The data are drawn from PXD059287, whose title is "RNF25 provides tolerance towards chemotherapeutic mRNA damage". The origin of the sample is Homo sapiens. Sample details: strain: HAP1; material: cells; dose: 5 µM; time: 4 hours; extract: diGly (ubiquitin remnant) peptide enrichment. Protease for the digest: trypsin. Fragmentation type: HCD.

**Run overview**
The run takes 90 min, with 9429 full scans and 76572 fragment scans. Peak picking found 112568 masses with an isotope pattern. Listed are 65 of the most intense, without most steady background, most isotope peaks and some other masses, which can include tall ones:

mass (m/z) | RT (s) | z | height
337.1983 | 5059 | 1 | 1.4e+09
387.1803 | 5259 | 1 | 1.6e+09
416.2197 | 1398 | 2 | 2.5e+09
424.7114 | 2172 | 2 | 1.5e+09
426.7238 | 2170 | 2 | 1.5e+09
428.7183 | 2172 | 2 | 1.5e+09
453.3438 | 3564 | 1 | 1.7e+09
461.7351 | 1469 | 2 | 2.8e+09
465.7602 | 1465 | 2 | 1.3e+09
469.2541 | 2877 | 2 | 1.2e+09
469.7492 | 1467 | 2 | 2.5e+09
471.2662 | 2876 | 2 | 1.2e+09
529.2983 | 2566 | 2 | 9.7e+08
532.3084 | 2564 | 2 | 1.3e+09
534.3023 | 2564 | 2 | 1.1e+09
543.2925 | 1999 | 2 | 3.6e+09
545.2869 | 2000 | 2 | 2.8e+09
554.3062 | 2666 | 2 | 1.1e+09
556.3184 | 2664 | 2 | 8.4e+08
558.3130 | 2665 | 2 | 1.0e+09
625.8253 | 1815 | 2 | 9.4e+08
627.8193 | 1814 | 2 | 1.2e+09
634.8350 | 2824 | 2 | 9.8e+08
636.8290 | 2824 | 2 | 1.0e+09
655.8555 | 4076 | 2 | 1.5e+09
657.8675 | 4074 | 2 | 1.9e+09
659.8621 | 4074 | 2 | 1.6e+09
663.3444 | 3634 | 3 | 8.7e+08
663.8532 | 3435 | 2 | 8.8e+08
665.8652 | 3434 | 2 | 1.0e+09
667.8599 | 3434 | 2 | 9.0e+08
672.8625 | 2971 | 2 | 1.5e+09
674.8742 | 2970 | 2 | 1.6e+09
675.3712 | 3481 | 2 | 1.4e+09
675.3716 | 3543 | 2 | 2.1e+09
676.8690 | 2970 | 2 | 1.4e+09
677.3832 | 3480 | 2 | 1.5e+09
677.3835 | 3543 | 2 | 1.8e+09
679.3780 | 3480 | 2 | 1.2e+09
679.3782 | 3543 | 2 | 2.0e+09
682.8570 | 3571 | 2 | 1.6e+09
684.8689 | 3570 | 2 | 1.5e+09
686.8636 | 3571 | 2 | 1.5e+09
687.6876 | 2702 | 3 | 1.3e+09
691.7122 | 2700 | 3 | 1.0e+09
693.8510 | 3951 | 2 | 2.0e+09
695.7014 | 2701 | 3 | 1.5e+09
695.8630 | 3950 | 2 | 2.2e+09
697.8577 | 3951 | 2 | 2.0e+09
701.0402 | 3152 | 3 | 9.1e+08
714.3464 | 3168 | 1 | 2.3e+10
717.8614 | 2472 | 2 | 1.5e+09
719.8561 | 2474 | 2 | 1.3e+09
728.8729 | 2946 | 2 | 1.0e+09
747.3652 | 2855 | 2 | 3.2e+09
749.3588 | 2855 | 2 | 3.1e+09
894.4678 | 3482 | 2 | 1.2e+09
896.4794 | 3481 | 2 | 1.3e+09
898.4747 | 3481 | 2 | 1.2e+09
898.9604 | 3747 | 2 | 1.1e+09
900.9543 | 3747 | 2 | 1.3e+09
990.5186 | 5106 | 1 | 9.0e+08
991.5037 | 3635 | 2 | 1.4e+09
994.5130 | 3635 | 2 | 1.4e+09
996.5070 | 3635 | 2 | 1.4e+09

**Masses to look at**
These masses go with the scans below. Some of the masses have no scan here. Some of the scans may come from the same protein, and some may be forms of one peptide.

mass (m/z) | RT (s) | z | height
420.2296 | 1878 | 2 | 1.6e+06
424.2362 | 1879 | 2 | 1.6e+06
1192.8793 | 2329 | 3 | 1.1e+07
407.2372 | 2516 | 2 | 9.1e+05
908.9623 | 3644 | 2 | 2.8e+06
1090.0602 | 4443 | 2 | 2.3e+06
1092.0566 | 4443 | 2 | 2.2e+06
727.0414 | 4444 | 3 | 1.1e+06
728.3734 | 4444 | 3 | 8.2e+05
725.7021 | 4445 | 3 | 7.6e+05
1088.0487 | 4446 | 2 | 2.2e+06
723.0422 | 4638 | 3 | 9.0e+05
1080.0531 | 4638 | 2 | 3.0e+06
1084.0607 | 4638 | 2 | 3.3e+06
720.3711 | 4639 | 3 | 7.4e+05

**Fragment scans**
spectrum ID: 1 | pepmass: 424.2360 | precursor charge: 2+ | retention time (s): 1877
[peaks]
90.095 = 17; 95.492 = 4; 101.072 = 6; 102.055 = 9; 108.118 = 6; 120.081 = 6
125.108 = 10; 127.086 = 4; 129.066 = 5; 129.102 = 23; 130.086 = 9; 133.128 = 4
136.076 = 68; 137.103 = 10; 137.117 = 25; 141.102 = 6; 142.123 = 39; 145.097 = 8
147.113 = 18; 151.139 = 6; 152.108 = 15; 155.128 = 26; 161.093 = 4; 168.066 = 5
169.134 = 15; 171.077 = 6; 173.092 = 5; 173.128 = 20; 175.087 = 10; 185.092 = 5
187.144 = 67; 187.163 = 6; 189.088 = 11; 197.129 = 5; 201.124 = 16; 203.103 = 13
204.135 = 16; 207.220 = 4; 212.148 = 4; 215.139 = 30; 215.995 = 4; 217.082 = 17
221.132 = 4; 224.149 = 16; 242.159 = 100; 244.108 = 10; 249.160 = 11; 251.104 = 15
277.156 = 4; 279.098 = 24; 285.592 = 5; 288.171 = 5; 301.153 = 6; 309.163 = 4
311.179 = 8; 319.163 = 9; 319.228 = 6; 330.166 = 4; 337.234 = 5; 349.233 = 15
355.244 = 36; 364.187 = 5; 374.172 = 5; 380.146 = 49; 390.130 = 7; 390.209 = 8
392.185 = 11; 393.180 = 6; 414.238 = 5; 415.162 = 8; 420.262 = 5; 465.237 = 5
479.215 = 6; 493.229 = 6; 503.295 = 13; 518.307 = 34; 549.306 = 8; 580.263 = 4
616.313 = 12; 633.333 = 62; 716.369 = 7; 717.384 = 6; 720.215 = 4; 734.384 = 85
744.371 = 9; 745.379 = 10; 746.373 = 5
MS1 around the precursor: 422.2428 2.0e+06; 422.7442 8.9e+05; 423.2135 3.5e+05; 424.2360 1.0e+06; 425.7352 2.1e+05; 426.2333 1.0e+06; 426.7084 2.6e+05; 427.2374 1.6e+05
What each peak is:
155.128,y1 +K(+8.01)
242.159,y2 +S
355.244,y3 +I
518.307,y4 +Y
633.333,y5 +D
734.384,y6 +T
215.139,b2 +LT
330.166,b3 +D
493.229,b4 +Y
137.117,y1-H2O
224.149,y2-H2O
337.234,y3-H2O
616.313,y5-NH3
716.369,y6-H2O
197.129,b2-H2O
187.144,a2
465.237,a4
173.128,int. IS-CO
189.088,int. TD-CO
201.124,int. IS
217.082,int. TD
249.160,int. YI-CO
251.104,int. DY-CO
277.156,int. YI
279.098,int. DY
364.187,int. YIS
380.146,int. TDY
392.185,int. DYI
479.215,int. DYIS
136.076,imm. Y
Peptide matches: {"LTDYISK(+8.01)": "near certain, 99%"}
Protein: PRA1 family protein 3 (ARL6IP5, O75915)

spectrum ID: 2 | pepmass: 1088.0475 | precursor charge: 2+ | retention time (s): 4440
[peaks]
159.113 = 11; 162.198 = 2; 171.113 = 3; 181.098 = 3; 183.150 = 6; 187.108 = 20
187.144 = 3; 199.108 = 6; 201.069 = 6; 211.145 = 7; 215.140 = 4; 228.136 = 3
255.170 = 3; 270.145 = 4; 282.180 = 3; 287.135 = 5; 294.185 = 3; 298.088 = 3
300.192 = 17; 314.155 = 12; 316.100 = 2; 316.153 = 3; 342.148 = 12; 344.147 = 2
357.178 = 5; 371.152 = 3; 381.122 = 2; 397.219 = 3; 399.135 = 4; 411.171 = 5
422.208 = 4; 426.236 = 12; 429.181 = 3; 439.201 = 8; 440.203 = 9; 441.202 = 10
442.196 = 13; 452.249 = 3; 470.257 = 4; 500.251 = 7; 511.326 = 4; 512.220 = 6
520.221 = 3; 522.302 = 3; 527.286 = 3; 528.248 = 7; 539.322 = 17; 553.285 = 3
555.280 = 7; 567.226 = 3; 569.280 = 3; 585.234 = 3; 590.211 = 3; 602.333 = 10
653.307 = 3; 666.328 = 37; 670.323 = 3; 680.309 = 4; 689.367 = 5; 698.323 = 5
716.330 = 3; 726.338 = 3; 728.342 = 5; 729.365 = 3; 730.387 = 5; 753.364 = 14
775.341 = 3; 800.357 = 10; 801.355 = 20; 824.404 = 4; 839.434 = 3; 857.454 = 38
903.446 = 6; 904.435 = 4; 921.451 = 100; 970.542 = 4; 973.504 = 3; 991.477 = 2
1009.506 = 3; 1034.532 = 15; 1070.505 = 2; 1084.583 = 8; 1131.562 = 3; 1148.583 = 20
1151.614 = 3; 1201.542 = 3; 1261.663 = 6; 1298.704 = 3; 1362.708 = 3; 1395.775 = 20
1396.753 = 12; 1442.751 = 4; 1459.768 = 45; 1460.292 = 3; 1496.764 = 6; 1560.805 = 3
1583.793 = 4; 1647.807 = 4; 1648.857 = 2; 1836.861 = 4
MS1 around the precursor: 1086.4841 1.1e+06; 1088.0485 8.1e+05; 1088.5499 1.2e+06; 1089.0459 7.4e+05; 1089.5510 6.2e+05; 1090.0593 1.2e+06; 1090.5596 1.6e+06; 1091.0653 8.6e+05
What each peak is:
422.208,y3 +M[+15.9949]QK
569.280,y4 +F
666.328,y5 +P
753.364,y6 +S
824.404,y7 +A
921.451,y8 +P
1034.532,y9 +I
1148.583,y10 +N
1261.663,y11 +I
1362.708,y12 +T
1459.768,y13 +P
730.387,y13++
1560.805,y14 +T
187.108,b2 +SV
300.192,b3 +L
528.248,b4 +C[+125.0477]
716.330,b6 +ST
602.333,y5-CH4SO
689.367,y6-CH4SO
857.454,y8-CH4SO
903.446,y8-H2O
904.435,y8-NH3
970.542,y9-CH4SO
1084.583,y10-CH4SO
1131.562,y10-NH3
1442.751,y13-NH3
282.180,b3-H2O
698.323,b6-H2O
1009.506,b9-H2O
159.113,a2
500.251,a4
171.113,int. TP-CO
181.098,int. TP-H2O
183.150,int. IP-CO
187.144,int. TI-CO
199.108,int. TP
211.145,int. IP
215.140,int. TI
228.136,int. IN
314.155,int. LC[+125.0477]-CO
342.148,int. LC[+125.0477]
411.171,int. LC[+125.0477]S-H2O
426.236,int. PTIN
429.181,int. LC[+125.0477]S
520.221,int. PFM[+15.9949]Q
539.322,int. PTINI
Peptide matches: {"SVLC[+125.0477]STPTINIPASPFM[+15.9949]QK": "very likely, 90%"}
Protein: Lymphokine-activated killer T-cell-originated protein kinase (PBK, Q96KB5)

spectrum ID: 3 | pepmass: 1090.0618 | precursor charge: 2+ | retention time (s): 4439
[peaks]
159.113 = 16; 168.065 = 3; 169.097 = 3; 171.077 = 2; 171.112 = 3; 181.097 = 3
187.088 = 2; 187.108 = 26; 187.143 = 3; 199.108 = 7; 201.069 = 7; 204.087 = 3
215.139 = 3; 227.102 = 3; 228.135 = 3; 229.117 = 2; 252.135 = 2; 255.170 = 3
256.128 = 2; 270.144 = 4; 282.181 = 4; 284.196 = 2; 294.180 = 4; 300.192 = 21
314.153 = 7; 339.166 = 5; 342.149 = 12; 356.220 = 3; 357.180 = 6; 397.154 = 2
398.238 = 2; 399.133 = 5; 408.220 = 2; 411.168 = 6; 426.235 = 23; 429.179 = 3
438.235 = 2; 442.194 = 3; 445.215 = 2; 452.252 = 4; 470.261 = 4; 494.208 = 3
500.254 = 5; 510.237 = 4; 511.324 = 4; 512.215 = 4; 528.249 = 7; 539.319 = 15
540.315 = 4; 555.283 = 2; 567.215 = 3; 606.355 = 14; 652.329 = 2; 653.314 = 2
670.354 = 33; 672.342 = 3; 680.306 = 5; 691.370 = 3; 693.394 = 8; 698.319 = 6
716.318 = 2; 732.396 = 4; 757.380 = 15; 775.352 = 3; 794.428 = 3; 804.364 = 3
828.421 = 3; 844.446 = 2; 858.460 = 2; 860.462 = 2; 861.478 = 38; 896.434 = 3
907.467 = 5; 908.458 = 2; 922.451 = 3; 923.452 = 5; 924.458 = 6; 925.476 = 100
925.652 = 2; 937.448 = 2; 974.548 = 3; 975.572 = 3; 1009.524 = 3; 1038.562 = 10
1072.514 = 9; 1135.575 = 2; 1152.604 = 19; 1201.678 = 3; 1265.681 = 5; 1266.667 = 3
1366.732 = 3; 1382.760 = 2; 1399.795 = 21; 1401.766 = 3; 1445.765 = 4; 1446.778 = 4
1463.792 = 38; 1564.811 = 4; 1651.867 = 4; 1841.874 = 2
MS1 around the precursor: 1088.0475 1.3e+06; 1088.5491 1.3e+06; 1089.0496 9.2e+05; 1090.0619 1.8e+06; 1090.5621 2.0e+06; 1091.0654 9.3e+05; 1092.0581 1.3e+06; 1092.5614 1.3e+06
Against scan 2, the neutral mass is about 4.03 Da heavier. The peaks in common include that scan's b2, b3 and b4. Shifted by that mass: that scan's y3 to 426.235, y5 to 670.354, y6 to 757.380, y7 to 828.421, y8 to 925.476.
What each peak is:
426.235,y3 +M[+15.9949]QK[+4.0251]
670.354,y5 +PF
757.380,y6 +S
828.421,y7 +A
925.476,y8 +P
1038.562,y9 +I
1152.604,y10 +N
1265.681,y11 +I
1366.732,y12 +T
1463.792,y13 +P
732.396,y13++
1651.867,y15 +ST
187.108,b2 +SV
300.192,b3 +L
528.249,b4 +C[+125.0477]
408.220,y3-H2O
606.355,y5-CH4SO
861.478,y8-CH4SO
907.467,y8-H2O
908.458,y8-NH3
1135.575,y10-NH3
1399.795,y13-CH4SO
1445.765,y13-H2O
169.097,b2-H2O
282.181,b3-H2O
510.237,b4-H2O
698.319,b6-H2O
159.113,a2
500.254,a4
171.112,int. TP-CO
181.097,int. TP-H2O
187.143,int. TI-CO
199.108,int. TP
215.139,int. TI
228.135,int. IN
256.128,int. PAS
314.153,int. LC[+125.0477]-CO
342.149,int. LC[+125.0477]
411.168,int. LC[+125.0477]S-H2O
429.179,int. LC[+125.0477]S
539.319,int. PTINI
1446.778,y13-H2O 13C
Peptide matches: {"SVLC[+125.0477]STPTINIPASPFM[+15.9949]QK[+4.0251]": "very likely, 90%"}
Protein: Lymphokine-activated killer T-cell-originated protein kinase (PBK, Q96KB5)

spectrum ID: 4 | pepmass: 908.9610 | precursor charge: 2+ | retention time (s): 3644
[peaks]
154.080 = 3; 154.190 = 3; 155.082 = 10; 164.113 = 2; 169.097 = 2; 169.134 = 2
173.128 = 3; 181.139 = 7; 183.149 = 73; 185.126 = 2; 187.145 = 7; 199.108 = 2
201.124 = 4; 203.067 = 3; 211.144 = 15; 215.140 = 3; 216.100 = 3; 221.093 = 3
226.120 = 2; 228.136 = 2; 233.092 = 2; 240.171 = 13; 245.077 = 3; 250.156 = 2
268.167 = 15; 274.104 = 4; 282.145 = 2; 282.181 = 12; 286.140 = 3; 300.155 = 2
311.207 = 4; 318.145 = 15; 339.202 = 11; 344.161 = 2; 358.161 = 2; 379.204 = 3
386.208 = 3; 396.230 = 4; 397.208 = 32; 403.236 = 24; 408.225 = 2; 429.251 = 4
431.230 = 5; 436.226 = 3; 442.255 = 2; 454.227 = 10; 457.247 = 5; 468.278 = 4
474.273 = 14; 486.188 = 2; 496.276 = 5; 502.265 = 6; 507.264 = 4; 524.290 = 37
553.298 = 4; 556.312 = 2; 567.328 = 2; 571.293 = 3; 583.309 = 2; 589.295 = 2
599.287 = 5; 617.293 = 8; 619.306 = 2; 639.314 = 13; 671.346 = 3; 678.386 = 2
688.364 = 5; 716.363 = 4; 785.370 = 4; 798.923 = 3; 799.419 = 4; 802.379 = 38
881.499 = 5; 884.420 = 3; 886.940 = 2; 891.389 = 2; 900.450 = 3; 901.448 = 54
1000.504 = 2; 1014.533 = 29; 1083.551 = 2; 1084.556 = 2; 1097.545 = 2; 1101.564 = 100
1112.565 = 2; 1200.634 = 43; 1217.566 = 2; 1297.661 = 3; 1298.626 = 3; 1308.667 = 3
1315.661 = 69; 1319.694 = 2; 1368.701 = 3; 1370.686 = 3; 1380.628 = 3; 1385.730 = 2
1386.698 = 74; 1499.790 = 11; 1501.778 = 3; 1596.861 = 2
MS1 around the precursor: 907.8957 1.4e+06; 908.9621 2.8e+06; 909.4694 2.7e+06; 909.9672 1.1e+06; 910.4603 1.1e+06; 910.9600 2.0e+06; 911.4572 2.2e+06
What each peak is:
181.139,y1 +R(+6.02)
396.230,y3 +QS
524.290,y4 +Q
639.314,y5 +D
802.379,y6 +Y
901.448,y7 +V
1014.533,y8 +I
1101.564,y9 +S
1200.634,y10 +V
1315.661,y11 +D
1386.698,y12 +A
1499.790,y13 +I
798.923,y14++ +P
221.093,b2 +YG
318.145,b3 +P
431.230,b4 +I
502.265,b5 +A
617.293,b6 +D
716.363,b7 +V
164.113,y1-NH3
379.204,y3-NH3
507.264,y4-NH3
884.420,y7-NH3
1083.551,y9-H2O
1297.661,y11-H2O
1298.626,y11-NH3
599.287,b6-H2O
403.236,a4
474.273,a5
589.295,a6
688.364,a7
900.450,prec-NH3++
155.082,int. GP
173.128,int. SI-CO
183.149,int. PI-CO
201.124,int. SI
211.144,int. PI
216.100,int. QS
268.167,int. GPI
282.181,int. PIA
286.140,int. ADV
300.155,int. IAD
339.202,int. GPIA
397.208,int. PIAD
496.276,int. PIADV
583.309,int. PIADVS
799.419,y14++ 13C
1084.556,y9-H2O 13C
Peptide matches: {"YGPIADVSIVYDQQSR(+6.02)": "near certain, 99%"}
Protein: Transformer-2 protein homolog beta (TRA2B, P62995)

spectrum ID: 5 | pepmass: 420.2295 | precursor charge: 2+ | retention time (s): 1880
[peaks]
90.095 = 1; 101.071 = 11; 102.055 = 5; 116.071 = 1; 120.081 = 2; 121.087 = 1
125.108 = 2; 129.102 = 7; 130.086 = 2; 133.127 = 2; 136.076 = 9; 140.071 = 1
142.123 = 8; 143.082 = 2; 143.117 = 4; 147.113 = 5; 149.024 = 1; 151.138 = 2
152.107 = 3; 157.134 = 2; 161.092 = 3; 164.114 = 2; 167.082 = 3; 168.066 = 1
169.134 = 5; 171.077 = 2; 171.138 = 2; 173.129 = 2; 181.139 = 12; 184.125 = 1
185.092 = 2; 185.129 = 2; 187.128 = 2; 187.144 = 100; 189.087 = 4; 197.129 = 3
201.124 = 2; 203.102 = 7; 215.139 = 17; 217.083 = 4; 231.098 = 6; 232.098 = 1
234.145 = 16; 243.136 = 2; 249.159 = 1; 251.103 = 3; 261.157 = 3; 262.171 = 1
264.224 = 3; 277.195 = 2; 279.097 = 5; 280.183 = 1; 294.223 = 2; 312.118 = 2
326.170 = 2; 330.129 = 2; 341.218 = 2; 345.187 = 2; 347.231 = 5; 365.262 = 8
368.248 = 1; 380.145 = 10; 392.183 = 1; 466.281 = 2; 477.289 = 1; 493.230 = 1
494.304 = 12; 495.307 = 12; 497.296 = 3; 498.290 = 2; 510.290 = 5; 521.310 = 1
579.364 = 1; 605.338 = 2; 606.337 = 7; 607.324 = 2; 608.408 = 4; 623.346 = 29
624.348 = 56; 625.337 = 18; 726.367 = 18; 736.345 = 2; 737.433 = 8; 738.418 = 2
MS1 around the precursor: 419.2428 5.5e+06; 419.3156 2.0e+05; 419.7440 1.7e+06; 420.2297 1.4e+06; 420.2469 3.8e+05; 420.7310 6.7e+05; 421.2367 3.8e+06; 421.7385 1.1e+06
Against scan 1, the neutral mass is about 8.01 Da lighter. Shared peaks include scan 1's b2 and b4. Shifted by that mass: scan 1's y1 to 147.113, y2 to 234.145, y3 to 347.231, y4 to 510.290, y6 to 726.367.
What each peak is:
147.113,y1 +K
234.145,y2 +S
347.231,y3 +I
510.290,y4 +Y
726.367,y6 +TD
215.139,b2 +LT
493.230,b4 +DY
129.102,y1-H2O
130.086,y1-NH3
197.129,b2-H2O
187.144,a2
380.145,int. TDY
392.183,int. DYI
136.076,imm. Y
Peptide matches: {"LTDYISK": "near certain, 98%"}
Protein: PRA1 family protein 3 (ARL6IP5, O75915)

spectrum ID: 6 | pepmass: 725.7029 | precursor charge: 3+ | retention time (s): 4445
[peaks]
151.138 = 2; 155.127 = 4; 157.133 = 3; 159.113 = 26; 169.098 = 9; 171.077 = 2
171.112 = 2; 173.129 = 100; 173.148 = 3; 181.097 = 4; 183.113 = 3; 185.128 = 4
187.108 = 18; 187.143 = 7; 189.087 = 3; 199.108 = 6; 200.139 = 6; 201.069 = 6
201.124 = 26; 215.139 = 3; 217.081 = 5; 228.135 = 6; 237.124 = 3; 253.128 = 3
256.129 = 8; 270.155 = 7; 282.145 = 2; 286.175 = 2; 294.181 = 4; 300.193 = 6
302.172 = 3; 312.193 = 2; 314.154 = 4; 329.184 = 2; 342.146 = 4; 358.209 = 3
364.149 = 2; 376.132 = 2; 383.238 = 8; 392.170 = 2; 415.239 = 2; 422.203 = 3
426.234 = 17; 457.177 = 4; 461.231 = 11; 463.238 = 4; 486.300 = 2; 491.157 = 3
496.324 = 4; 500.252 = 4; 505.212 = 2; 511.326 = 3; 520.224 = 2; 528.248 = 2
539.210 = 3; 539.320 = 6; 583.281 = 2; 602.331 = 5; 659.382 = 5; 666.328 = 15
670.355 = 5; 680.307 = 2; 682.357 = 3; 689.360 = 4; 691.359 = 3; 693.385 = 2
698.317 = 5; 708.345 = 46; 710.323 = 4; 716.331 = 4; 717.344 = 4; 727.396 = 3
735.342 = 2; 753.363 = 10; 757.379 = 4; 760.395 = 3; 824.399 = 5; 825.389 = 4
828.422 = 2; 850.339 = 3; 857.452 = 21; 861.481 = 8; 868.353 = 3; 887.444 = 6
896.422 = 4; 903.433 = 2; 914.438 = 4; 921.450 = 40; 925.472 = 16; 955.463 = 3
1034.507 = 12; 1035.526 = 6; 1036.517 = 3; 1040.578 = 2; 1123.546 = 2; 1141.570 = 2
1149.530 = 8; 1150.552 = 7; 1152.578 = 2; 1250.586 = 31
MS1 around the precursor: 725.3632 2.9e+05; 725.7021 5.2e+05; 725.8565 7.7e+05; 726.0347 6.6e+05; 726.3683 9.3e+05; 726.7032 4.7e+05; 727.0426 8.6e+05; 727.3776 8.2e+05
Same neutral mass as scan 2, at another charge and at about the same time. Shared peaks include that scan's b3, b4, b6, y3, y5, y6, y7 and y8.
What each peak is:
422.203,y3 +M[+15.9949]QK
666.328,y5 +PF
753.363,y6 +S
824.399,y7 +A
921.450,y8 +P
461.231,y8++
187.108,b2 +SV
300.193,b3 +L
528.248,b4 +C[+125.0477]
716.331,b6 +ST
914.438,b8 +PT
1141.570,b10 +IN
358.209,y3-CH4SO
602.331,y5-CH4SO
689.360,y6-CH4SO
735.342,y6-H2O
857.452,y8-CH4SO
903.433,y8-H2O
1035.526,y18-H2O++
169.098,b2-H2O
698.317,b6-H2O
896.422,b8-H2O
1123.546,b10-H2O
159.113,a2
500.252,a4
256.129,int. PAS
294.181,int. PTI-H2O
312.193,int. PTI
329.184,int. TIN
426.234,int. PTIN
520.224,int. PFM[+15.9949]Q
539.320,int. PTINI
Peptide matches: {"SVLC[+125.0477]STPTINIPASPFM[+15.9949]QK": "very likely, 90%"}
Protein: Lymphokine-activated killer T-cell-originated protein kinase (PBK, Q96KB5)

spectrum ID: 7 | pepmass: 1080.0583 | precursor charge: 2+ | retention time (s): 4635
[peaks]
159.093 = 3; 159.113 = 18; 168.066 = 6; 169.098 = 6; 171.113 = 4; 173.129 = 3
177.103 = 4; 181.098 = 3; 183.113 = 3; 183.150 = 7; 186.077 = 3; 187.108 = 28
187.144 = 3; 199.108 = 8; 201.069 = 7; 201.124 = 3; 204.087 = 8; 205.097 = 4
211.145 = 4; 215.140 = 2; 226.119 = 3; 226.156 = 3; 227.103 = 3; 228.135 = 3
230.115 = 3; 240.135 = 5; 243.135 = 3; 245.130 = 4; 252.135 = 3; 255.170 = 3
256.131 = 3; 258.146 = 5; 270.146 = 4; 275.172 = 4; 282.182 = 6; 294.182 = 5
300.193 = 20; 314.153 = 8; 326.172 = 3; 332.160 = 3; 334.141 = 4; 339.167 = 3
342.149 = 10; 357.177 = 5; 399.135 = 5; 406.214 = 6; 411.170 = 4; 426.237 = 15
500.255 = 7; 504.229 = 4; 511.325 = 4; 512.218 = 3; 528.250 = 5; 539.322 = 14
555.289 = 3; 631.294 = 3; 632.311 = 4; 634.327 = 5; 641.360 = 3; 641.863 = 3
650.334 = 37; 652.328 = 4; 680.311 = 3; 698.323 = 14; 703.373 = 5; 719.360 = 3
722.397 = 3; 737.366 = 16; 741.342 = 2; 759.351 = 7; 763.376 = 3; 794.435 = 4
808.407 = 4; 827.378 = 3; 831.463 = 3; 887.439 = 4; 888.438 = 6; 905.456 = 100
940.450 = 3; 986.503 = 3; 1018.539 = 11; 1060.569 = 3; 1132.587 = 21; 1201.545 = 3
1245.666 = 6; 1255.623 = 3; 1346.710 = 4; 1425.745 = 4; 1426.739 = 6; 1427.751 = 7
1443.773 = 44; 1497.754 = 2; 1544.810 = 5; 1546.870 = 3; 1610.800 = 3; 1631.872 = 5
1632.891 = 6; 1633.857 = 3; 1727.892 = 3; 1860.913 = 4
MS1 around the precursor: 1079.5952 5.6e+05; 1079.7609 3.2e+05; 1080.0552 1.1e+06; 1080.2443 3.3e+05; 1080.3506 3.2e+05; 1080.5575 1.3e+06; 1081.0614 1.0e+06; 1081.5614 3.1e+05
Compared with scan 2, the neutral mass is about 15.98 Da lighter. Shared peaks include that scan's b2, b3 and b4. Shifted by that mass: that scan's y5 to 650.334, y7 to 808.407, y8 to 905.456, y9 to 1018.539, y10 to 1132.587.
What each peak is:
275.172,y2 +QK
406.214,y3 +M
650.334,y5 +PF
737.366,y6 +S
808.407,y7 +A
905.456,y8 +P
1018.539,y9 +I
1132.587,y10 +N
1245.666,y11 +I
1346.710,y12 +T
1443.773,y13 +P
722.397,y13++
1544.810,y14 +T
1631.872,y15 +S
187.108,b2 +SV
300.193,b3 +L
528.250,b4 +C[+125.0477]
258.146,y2-NH3
719.360,y6-H2O
887.439,y8-H2O
888.438,y8-NH3
1425.745,y13-H2O
1426.739,y13-NH3
169.098,b2-H2O
282.182,b3-H2O
698.323,b6-H2O
159.113,a2
500.255,a4
171.113,int. TP-CO
181.098,int. TP-H2O
183.150,int. IP-CO
187.144,int. TI-CO
199.108,int. TP
211.145,int. IP
215.140,int. TI
228.135,int. IN
245.130,int. PF
256.131,int. PAS
314.153,int. LC[+125.0477]-CO
332.160,int. SPF
342.149,int. LC[+125.0477]
426.237,int. PTIN
504.229,int. PFMQ
539.322,int. PTINI
631.294,int. PASPFM
1427.751,y13-NH3 13C
Peptide matches: {"SVLC[+125.0477]STPTINIPASPFMQK": "very likely, 90%"}
Protein: Lymphokine-activated killer T-cell-originated protein kinase (PBK, Q96KB5)

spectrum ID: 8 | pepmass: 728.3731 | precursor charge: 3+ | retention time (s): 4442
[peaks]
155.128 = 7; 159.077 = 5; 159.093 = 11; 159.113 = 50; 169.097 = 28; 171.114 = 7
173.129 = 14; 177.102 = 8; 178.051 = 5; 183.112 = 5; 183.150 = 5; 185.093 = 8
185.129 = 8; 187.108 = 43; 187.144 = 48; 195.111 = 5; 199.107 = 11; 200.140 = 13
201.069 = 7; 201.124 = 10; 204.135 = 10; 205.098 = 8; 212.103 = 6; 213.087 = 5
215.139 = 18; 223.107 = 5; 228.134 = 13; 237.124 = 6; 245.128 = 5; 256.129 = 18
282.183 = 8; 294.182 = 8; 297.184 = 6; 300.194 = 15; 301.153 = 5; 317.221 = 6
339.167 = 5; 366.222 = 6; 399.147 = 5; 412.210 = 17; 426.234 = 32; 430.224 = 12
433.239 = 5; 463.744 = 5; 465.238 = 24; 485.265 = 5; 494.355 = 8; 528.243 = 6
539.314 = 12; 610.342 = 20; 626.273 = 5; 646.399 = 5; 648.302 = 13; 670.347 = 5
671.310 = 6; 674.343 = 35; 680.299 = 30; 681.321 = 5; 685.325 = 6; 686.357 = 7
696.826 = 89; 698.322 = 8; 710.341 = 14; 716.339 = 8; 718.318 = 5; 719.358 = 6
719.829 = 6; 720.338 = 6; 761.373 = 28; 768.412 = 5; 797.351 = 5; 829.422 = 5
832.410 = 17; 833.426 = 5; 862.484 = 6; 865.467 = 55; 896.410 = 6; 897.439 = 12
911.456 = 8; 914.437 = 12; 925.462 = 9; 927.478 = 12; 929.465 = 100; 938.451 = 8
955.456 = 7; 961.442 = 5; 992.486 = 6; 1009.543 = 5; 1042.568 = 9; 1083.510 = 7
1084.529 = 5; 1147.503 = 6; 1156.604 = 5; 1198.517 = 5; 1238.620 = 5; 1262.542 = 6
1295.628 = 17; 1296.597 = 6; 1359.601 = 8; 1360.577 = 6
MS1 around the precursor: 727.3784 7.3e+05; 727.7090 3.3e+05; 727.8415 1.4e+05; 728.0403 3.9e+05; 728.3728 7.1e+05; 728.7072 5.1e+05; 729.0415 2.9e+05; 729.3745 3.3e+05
Against scan 6, this peptide measures about 8.01 Da heavier. Recurring here: scan 6's b2, b3, b4, b6 and b8. Moved by the same mass: scan 6's y3 to 430.224, y5 to 674.343, y6 to 761.373, y7 to 832.410, y8 to 929.465.
What each peak is:
155.128,y1 +K[+8.0142]
430.224,y3 +M[+15.9949]Q
674.343,y5 +PF
761.373,y6 +S
832.410,y7 +A
929.465,y8 +P
465.238,y8++
1042.568,y9 +I
1156.604,y10 +N
187.108,b2 +SV
300.194,b3 +L
528.243,b4 +C[+125.0477]
716.339,b6 +ST
914.437,b8 +PT
366.222,y3-CH4SO
412.210,y3-H2O
768.412,y7-CH4SO
865.467,y8-CH4SO
911.456,y8-H2O
433.239,y8-CH4SO++
169.097,b2-H2O
282.183,b3-H2O
698.322,b6-H2O
896.410,b8-H2O
159.113,a2
256.129,int. PAS
426.234,int. PTIN
Peptide matches: {"SVLC[+125.0477]STPTINIPASPFM[+15.9949]QK[+8.0142]": "very likely, 90%"}
Protein: Lymphokine-activated killer T-cell-originated protein kinase (PBK, Q96KB5)

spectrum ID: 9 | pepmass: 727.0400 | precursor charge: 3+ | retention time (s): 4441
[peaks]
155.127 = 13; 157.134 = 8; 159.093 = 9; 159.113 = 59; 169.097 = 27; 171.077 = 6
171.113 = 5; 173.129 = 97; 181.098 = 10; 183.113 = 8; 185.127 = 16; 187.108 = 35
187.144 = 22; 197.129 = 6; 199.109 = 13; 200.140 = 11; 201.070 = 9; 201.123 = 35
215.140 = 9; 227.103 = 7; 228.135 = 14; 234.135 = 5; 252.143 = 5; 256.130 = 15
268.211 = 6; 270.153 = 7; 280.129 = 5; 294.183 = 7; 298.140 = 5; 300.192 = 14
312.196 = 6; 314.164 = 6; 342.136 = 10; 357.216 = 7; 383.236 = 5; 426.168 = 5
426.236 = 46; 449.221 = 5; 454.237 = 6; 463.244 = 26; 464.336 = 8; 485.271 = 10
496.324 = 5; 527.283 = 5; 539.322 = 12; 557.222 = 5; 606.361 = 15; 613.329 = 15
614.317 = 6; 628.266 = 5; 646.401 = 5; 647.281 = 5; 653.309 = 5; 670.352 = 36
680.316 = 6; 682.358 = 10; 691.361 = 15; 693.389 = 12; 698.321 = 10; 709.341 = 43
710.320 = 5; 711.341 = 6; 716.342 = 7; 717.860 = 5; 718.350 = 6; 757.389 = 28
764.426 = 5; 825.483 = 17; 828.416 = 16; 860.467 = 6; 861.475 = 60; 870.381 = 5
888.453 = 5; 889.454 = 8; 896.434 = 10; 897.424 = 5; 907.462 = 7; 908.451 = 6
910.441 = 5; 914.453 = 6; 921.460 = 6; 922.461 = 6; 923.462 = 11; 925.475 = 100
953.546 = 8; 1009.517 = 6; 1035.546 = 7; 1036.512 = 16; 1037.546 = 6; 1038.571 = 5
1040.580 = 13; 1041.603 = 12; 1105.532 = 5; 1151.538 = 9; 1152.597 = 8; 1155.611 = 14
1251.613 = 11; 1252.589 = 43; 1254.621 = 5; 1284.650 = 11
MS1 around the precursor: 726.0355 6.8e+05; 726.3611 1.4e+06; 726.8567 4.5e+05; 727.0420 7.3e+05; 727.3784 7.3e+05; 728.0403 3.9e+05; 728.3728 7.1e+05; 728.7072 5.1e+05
Same neutral mass as scan 3, in a different charge state and at about the same time. Shared peaks include scan 3's b3, y3, y5, y6, y7, y8, y9 and y10.
What each peak is:
426.236,y3 +M[+15.9949]QK[+4.0251]
670.352,y5 +PF
757.389,y6 +S
828.416,y7 +A
925.475,y8 +P
463.244,y8++
1038.571,y9 +I
1152.597,y10 +N
187.108,b2 +SV
300.192,b3 +L
716.342,b6 +C[+125.0477]ST
1254.621,b11
693.389,y6-CH4SO
764.426,y7-CH4SO
861.475,y8-CH4SO
907.462,y8-H2O
908.451,y8-NH3
454.237,y8-H2O++
1037.546,y18-H2O++
169.097,b2-H2O
698.321,b6-H2O
896.434,b8-H2O
1009.517,b9-H2O
159.113,a2
256.130,int. PAS
539.322,int. PTINI
Peptide matches: {"SVLC[+125.0477]STPTINIPASPFM[+15.9949]QK[+4.0251]": "very likely, 90%"}
Protein: Lymphokine-activated killer T-cell-originated protein kinase (PBK, Q96KB5)

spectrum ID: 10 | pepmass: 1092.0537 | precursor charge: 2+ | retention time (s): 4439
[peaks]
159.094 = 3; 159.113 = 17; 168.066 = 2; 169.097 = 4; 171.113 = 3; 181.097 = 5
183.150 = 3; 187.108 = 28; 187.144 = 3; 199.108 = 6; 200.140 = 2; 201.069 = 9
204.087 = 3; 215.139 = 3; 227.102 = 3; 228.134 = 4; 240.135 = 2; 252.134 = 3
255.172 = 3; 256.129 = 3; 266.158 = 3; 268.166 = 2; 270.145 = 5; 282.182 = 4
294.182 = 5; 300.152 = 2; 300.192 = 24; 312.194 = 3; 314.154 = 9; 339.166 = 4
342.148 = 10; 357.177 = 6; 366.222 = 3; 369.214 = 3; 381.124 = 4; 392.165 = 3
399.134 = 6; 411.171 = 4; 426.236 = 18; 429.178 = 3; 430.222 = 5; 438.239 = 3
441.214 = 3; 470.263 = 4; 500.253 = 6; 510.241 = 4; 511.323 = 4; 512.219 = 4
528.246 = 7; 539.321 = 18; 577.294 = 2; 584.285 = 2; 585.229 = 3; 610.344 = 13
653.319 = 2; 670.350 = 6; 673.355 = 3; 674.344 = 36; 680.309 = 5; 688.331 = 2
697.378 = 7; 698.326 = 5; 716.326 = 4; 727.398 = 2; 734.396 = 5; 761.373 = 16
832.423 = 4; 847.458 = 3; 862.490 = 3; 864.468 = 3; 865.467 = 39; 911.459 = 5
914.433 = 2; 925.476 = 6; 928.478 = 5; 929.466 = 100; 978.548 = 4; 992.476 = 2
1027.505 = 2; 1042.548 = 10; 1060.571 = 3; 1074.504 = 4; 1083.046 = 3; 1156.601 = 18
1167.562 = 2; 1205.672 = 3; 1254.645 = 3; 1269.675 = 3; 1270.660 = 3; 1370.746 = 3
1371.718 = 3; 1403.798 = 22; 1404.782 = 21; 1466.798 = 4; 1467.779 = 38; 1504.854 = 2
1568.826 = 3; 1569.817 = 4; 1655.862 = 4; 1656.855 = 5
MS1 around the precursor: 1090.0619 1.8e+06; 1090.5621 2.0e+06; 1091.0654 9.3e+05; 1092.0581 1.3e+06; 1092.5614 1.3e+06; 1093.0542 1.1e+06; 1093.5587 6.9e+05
The same neutral mass as scan 8, in a different charge state and at about the same time. The peaks in common include that scan's b8, y3, y5, y6, y7, y8, y9 and y10.
What each peak is:
430.222,y3 +M[+15.9949]QK[+8.0142]
577.294,y4 +F
674.344,y5 +P
761.373,y6 +S
832.423,y7 +A
929.466,y8 +P
1042.548,y9 +I
1156.601,y10 +N
1269.675,y11 +I
1370.746,y12 +T
1467.779,y13 +P
734.396,y13++
1568.826,y14 +T
1655.862,y15 +S
187.108,b2 +SV
300.192,b3 +L
528.246,b4 +C[+125.0477]
716.326,b6 +ST
914.433,b8 +PT
1027.505,b9 +I
1254.645,b11 +NI
266.158,y2-NH3
366.222,y3-CH4SO
610.344,y5-CH4SO
697.378,y6-CH4SO
865.467,y8-CH4SO
911.459,y8-H2O
978.548,y9-CH4SO
1205.672,y11-CH4SO
169.097,b2-H2O
282.182,b3-H2O
510.241,b4-H2O
698.326,b6-H2O
159.113,a2
500.253,a4
688.331,a6
1083.046,prec-H2O++
171.113,int. TP-CO
181.097,int. TP-H2O
187.144,int. TI-CO
199.108,int. TP
200.140,int. IN-CO
215.139,int. TI
228.134,int. IN
256.129,int. PAS
294.182,int. PTI-H2O
312.194,int. PTI
314.154,int. LC[+125.0477]-CO
342.148,int. LC[+125.0477]
369.214,int. IPAS
392.165,int. PFM[+15.9949]
411.171,int. LC[+125.0477]S-H2O
426.236,int. PTIN
429.178,int. LC[+125.0477]S
441.214,int. VLC[+125.0477]
539.321,int. PTINI
1569.817,y14 13C
1656.855,y15 13C
Peptide matches: {"SVLC[+125.0477]STPTINIPASPFM[+15.9949]QK[+8.0142]": "very likely, 90%"}
Protein: Lymphokine-activated killer T-cell-originated protein kinase (PBK, Q96KB5)

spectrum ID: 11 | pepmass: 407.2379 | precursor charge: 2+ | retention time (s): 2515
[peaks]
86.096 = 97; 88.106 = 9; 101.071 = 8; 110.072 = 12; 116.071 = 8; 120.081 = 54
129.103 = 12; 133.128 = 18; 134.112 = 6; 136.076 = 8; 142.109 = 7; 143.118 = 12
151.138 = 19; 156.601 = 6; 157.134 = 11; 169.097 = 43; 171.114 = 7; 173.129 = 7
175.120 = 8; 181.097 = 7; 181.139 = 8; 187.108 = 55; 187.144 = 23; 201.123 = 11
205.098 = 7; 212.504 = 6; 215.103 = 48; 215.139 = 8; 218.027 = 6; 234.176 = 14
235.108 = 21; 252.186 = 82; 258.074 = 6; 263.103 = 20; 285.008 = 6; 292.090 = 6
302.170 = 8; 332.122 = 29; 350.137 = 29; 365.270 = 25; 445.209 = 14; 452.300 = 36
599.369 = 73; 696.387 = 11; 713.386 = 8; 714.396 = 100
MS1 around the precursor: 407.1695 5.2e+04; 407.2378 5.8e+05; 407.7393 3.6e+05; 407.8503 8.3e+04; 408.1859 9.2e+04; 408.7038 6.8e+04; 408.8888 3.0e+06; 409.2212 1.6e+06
What each peak is:
151.138,y1 +K(+4.03)
252.186,y2 +T
365.270,y3 +I
452.300,y4 +S
599.369,y5 +F
714.396,y6 +D
215.103,b2 +VD
133.128,y1-H2O
134.112,y1-NH3
234.176,y2-H2O
696.387,y6-H2O
187.108,a2
173.129,int. SI-CO
187.144,int. IT-CO
201.123,int. SI
215.139,int. IT
235.108,int. FS
263.103,int. DF
302.170,int. SIT
332.122,int. DFS-H2O
350.137,int. DFS
86.096,imm. L/I
120.081,imm. F
Peptide matches: {"VDFSITK(+4.03)": "near certain, 99%"}
Protein: Transformer-2 protein homolog beta (TRA2B, P62995)

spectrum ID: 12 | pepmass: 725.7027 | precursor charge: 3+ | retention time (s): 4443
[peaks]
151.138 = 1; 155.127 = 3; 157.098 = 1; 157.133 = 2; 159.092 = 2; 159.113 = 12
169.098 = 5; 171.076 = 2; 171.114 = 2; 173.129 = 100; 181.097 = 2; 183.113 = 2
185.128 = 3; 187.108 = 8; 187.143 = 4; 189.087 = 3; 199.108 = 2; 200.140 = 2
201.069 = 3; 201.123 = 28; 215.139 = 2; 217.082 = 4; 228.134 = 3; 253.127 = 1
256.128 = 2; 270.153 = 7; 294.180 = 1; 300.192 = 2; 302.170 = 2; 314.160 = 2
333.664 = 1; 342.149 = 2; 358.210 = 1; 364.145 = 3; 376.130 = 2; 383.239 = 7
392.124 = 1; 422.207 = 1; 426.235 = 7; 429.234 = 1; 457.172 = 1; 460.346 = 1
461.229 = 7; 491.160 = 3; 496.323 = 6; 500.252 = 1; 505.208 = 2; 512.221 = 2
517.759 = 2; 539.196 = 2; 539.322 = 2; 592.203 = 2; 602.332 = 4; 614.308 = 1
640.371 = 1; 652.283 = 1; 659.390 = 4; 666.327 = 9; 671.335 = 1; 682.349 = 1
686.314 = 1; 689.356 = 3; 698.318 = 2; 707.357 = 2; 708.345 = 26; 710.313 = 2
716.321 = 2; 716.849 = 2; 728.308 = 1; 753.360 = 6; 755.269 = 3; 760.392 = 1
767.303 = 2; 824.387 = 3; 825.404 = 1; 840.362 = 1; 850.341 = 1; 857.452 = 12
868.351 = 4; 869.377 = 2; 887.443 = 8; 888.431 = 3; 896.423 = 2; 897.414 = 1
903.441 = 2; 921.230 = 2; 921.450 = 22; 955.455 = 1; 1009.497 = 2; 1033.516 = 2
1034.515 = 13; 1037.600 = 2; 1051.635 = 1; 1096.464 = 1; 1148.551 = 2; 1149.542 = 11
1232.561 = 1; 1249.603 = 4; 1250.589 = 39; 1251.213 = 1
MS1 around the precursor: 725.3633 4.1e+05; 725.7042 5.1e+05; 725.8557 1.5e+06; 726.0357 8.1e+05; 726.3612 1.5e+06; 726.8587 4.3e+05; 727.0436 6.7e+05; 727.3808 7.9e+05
Same precursor as scan 6 and at about the same time. Shared peaks include that scan's b2, b3, b6, y3, y5, y6, y8 and y8++.
What each peak is:
422.207,y3 +M[+15.9949]QK
666.327,y5 +PF
333.664,y5++
753.360,y6 +S
921.450,y8 +PA
461.229,y8++
187.108,b2 +SV
300.192,b3 +L
716.321,b6 +C[+125.0477]ST
358.210,y3-CH4SO
602.332,y5-CH4SO
857.452,y8-CH4SO
903.441,y8-H2O
169.098,b2-H2O
698.318,b6-H2O
896.423,b8-H2O
1009.497,b9-H2O
159.113,a2
Peptide matches: {"SVLC[+125.0477]STPTINIPASPFM[+15.9949]QK": "very likely, 90%"}
Protein: Lymphokine-activated killer T-cell-originated protein kinase (PBK, Q96KB5)

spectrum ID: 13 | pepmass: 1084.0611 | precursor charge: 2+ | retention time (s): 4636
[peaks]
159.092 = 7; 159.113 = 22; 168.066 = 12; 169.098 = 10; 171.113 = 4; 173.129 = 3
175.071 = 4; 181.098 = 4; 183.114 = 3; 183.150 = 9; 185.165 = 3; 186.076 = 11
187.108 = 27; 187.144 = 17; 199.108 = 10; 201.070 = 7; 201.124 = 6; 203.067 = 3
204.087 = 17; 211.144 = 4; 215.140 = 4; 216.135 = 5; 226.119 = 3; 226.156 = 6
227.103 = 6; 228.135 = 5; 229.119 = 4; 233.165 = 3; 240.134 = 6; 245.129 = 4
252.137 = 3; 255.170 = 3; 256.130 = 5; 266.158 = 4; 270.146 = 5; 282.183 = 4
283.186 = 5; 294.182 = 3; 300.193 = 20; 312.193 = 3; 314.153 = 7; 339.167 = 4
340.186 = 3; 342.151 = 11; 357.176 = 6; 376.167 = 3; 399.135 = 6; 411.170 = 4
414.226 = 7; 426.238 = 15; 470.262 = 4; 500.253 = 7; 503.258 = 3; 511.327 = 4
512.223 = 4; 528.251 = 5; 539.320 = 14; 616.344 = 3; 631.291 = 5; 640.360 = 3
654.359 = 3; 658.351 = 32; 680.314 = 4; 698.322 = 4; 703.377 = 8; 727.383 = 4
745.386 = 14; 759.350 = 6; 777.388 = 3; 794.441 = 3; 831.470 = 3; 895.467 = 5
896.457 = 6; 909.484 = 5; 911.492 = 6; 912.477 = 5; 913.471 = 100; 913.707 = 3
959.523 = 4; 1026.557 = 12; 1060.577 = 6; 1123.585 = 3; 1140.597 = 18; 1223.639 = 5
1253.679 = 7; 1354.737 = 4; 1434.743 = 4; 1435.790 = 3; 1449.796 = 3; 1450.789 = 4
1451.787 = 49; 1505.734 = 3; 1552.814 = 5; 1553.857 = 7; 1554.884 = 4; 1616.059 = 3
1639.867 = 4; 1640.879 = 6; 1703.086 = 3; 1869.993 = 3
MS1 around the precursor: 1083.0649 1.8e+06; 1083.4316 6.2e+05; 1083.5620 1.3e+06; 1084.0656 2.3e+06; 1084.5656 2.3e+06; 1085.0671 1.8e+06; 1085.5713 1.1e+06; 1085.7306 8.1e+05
Relative to scan 7, the neutral mass is about 8.01 Da heavier. Recurring here: scan 7's b2, b3 and b4. Moved by the same mass: scan 7's y2 to 283.186, y3 to 414.226, y5 to 658.351, y6 to 745.386, y8 to 913.471.
What each peak is:
283.186,y2 +QK[+8.0142]
414.226,y3 +M
658.351,y5 +PF
745.386,y6 +S
913.471,y8 +PA
1026.557,y9 +I
1140.597,y10 +N
1253.679,y11 +I
1354.737,y12 +T
1451.787,y13 +P
1639.867,y15 +ST
187.108,b2 +SV
300.193,b3 +L
528.251,b4 +C[+125.0477]
266.158,y2-NH3
895.467,y8-H2O
169.098,b2-H2O
282.183,b3-H2O
698.322,b6-H2O
159.113,a2
500.253,a4
171.113,int. TP-CO
181.098,int. TP-H2O
183.150,int. IP-CO
187.144,int. TI-CO
199.108,int. TP
211.144,int. IP
215.140,int. TI
228.135,int. IN
245.129,int. PF
256.130,int. PAS
294.182,int. PTI-H2O
312.193,int. PTI
314.153,int. LC[+125.0477]-CO
342.151,int. LC[+125.0477]
376.167,int. PFM
426.238,int. PTIN
539.320,int. PTINI
631.291,int. PASPFM
1640.879,y15 13C
Peptide matches: {"SVLC[+125.0477]STPTINIPASPFMQK[+8.0142]": "very likely, 90%"}
Protein: Lymphokine-activated killer T-cell-originated protein kinase (PBK, Q96KB5)

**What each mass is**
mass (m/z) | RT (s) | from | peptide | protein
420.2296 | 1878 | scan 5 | LTDYISK | ARL6IP5
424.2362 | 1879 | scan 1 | LTDYISK(+8.01) | ARL6IP5
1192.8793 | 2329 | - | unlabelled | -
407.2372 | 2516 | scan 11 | VDFSITK(+4.03) | TRA2B
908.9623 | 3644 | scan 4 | YGPIADVSIVYDQQSR(+6.02) | TRA2B
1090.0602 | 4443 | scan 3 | SVLC[+125.0477]STPTINIPASPFM[+15.9949]QK[+4.0251] | PBK
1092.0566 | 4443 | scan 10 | SVLC[+125.0477]STPTINIPASPFM[+15.9949]QK[+8.0142] | PBK
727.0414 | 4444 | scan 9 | SVLC[+125.0477]STPTINIPASPFM[+15.9949]QK[+4.0251] | PBK
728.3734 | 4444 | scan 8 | SVLC[+125.0477]STPTINIPASPFM[+15.9949]QK[+8.0142] | PBK
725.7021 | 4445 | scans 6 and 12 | SVLC[+125.0477]STPTINIPASPFM[+15.9949]QK | PBK
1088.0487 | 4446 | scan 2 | SVLC[+125.0477]STPTINIPASPFM[+15.9949]QK | PBK
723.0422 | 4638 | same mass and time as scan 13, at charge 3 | SVLC[+125.0477]STPTINIPASPFMQK[+8.0142] | PBK
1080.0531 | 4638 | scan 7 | SVLC[+125.0477]STPTINIPASPFMQK | PBK
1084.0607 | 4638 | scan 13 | SVLC[+125.0477]STPTINIPASPFMQK[+8.0142] | PBK
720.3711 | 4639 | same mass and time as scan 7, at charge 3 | SVLC[+125.0477]STPTINIPASPFMQK | PBK

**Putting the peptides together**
- Scans 4 and 11: 2 peptides of Transformer-2 protein homolog beta (TRA2B, P62995). These scans cover residues 141-156 and 191-197 of its 288 residues.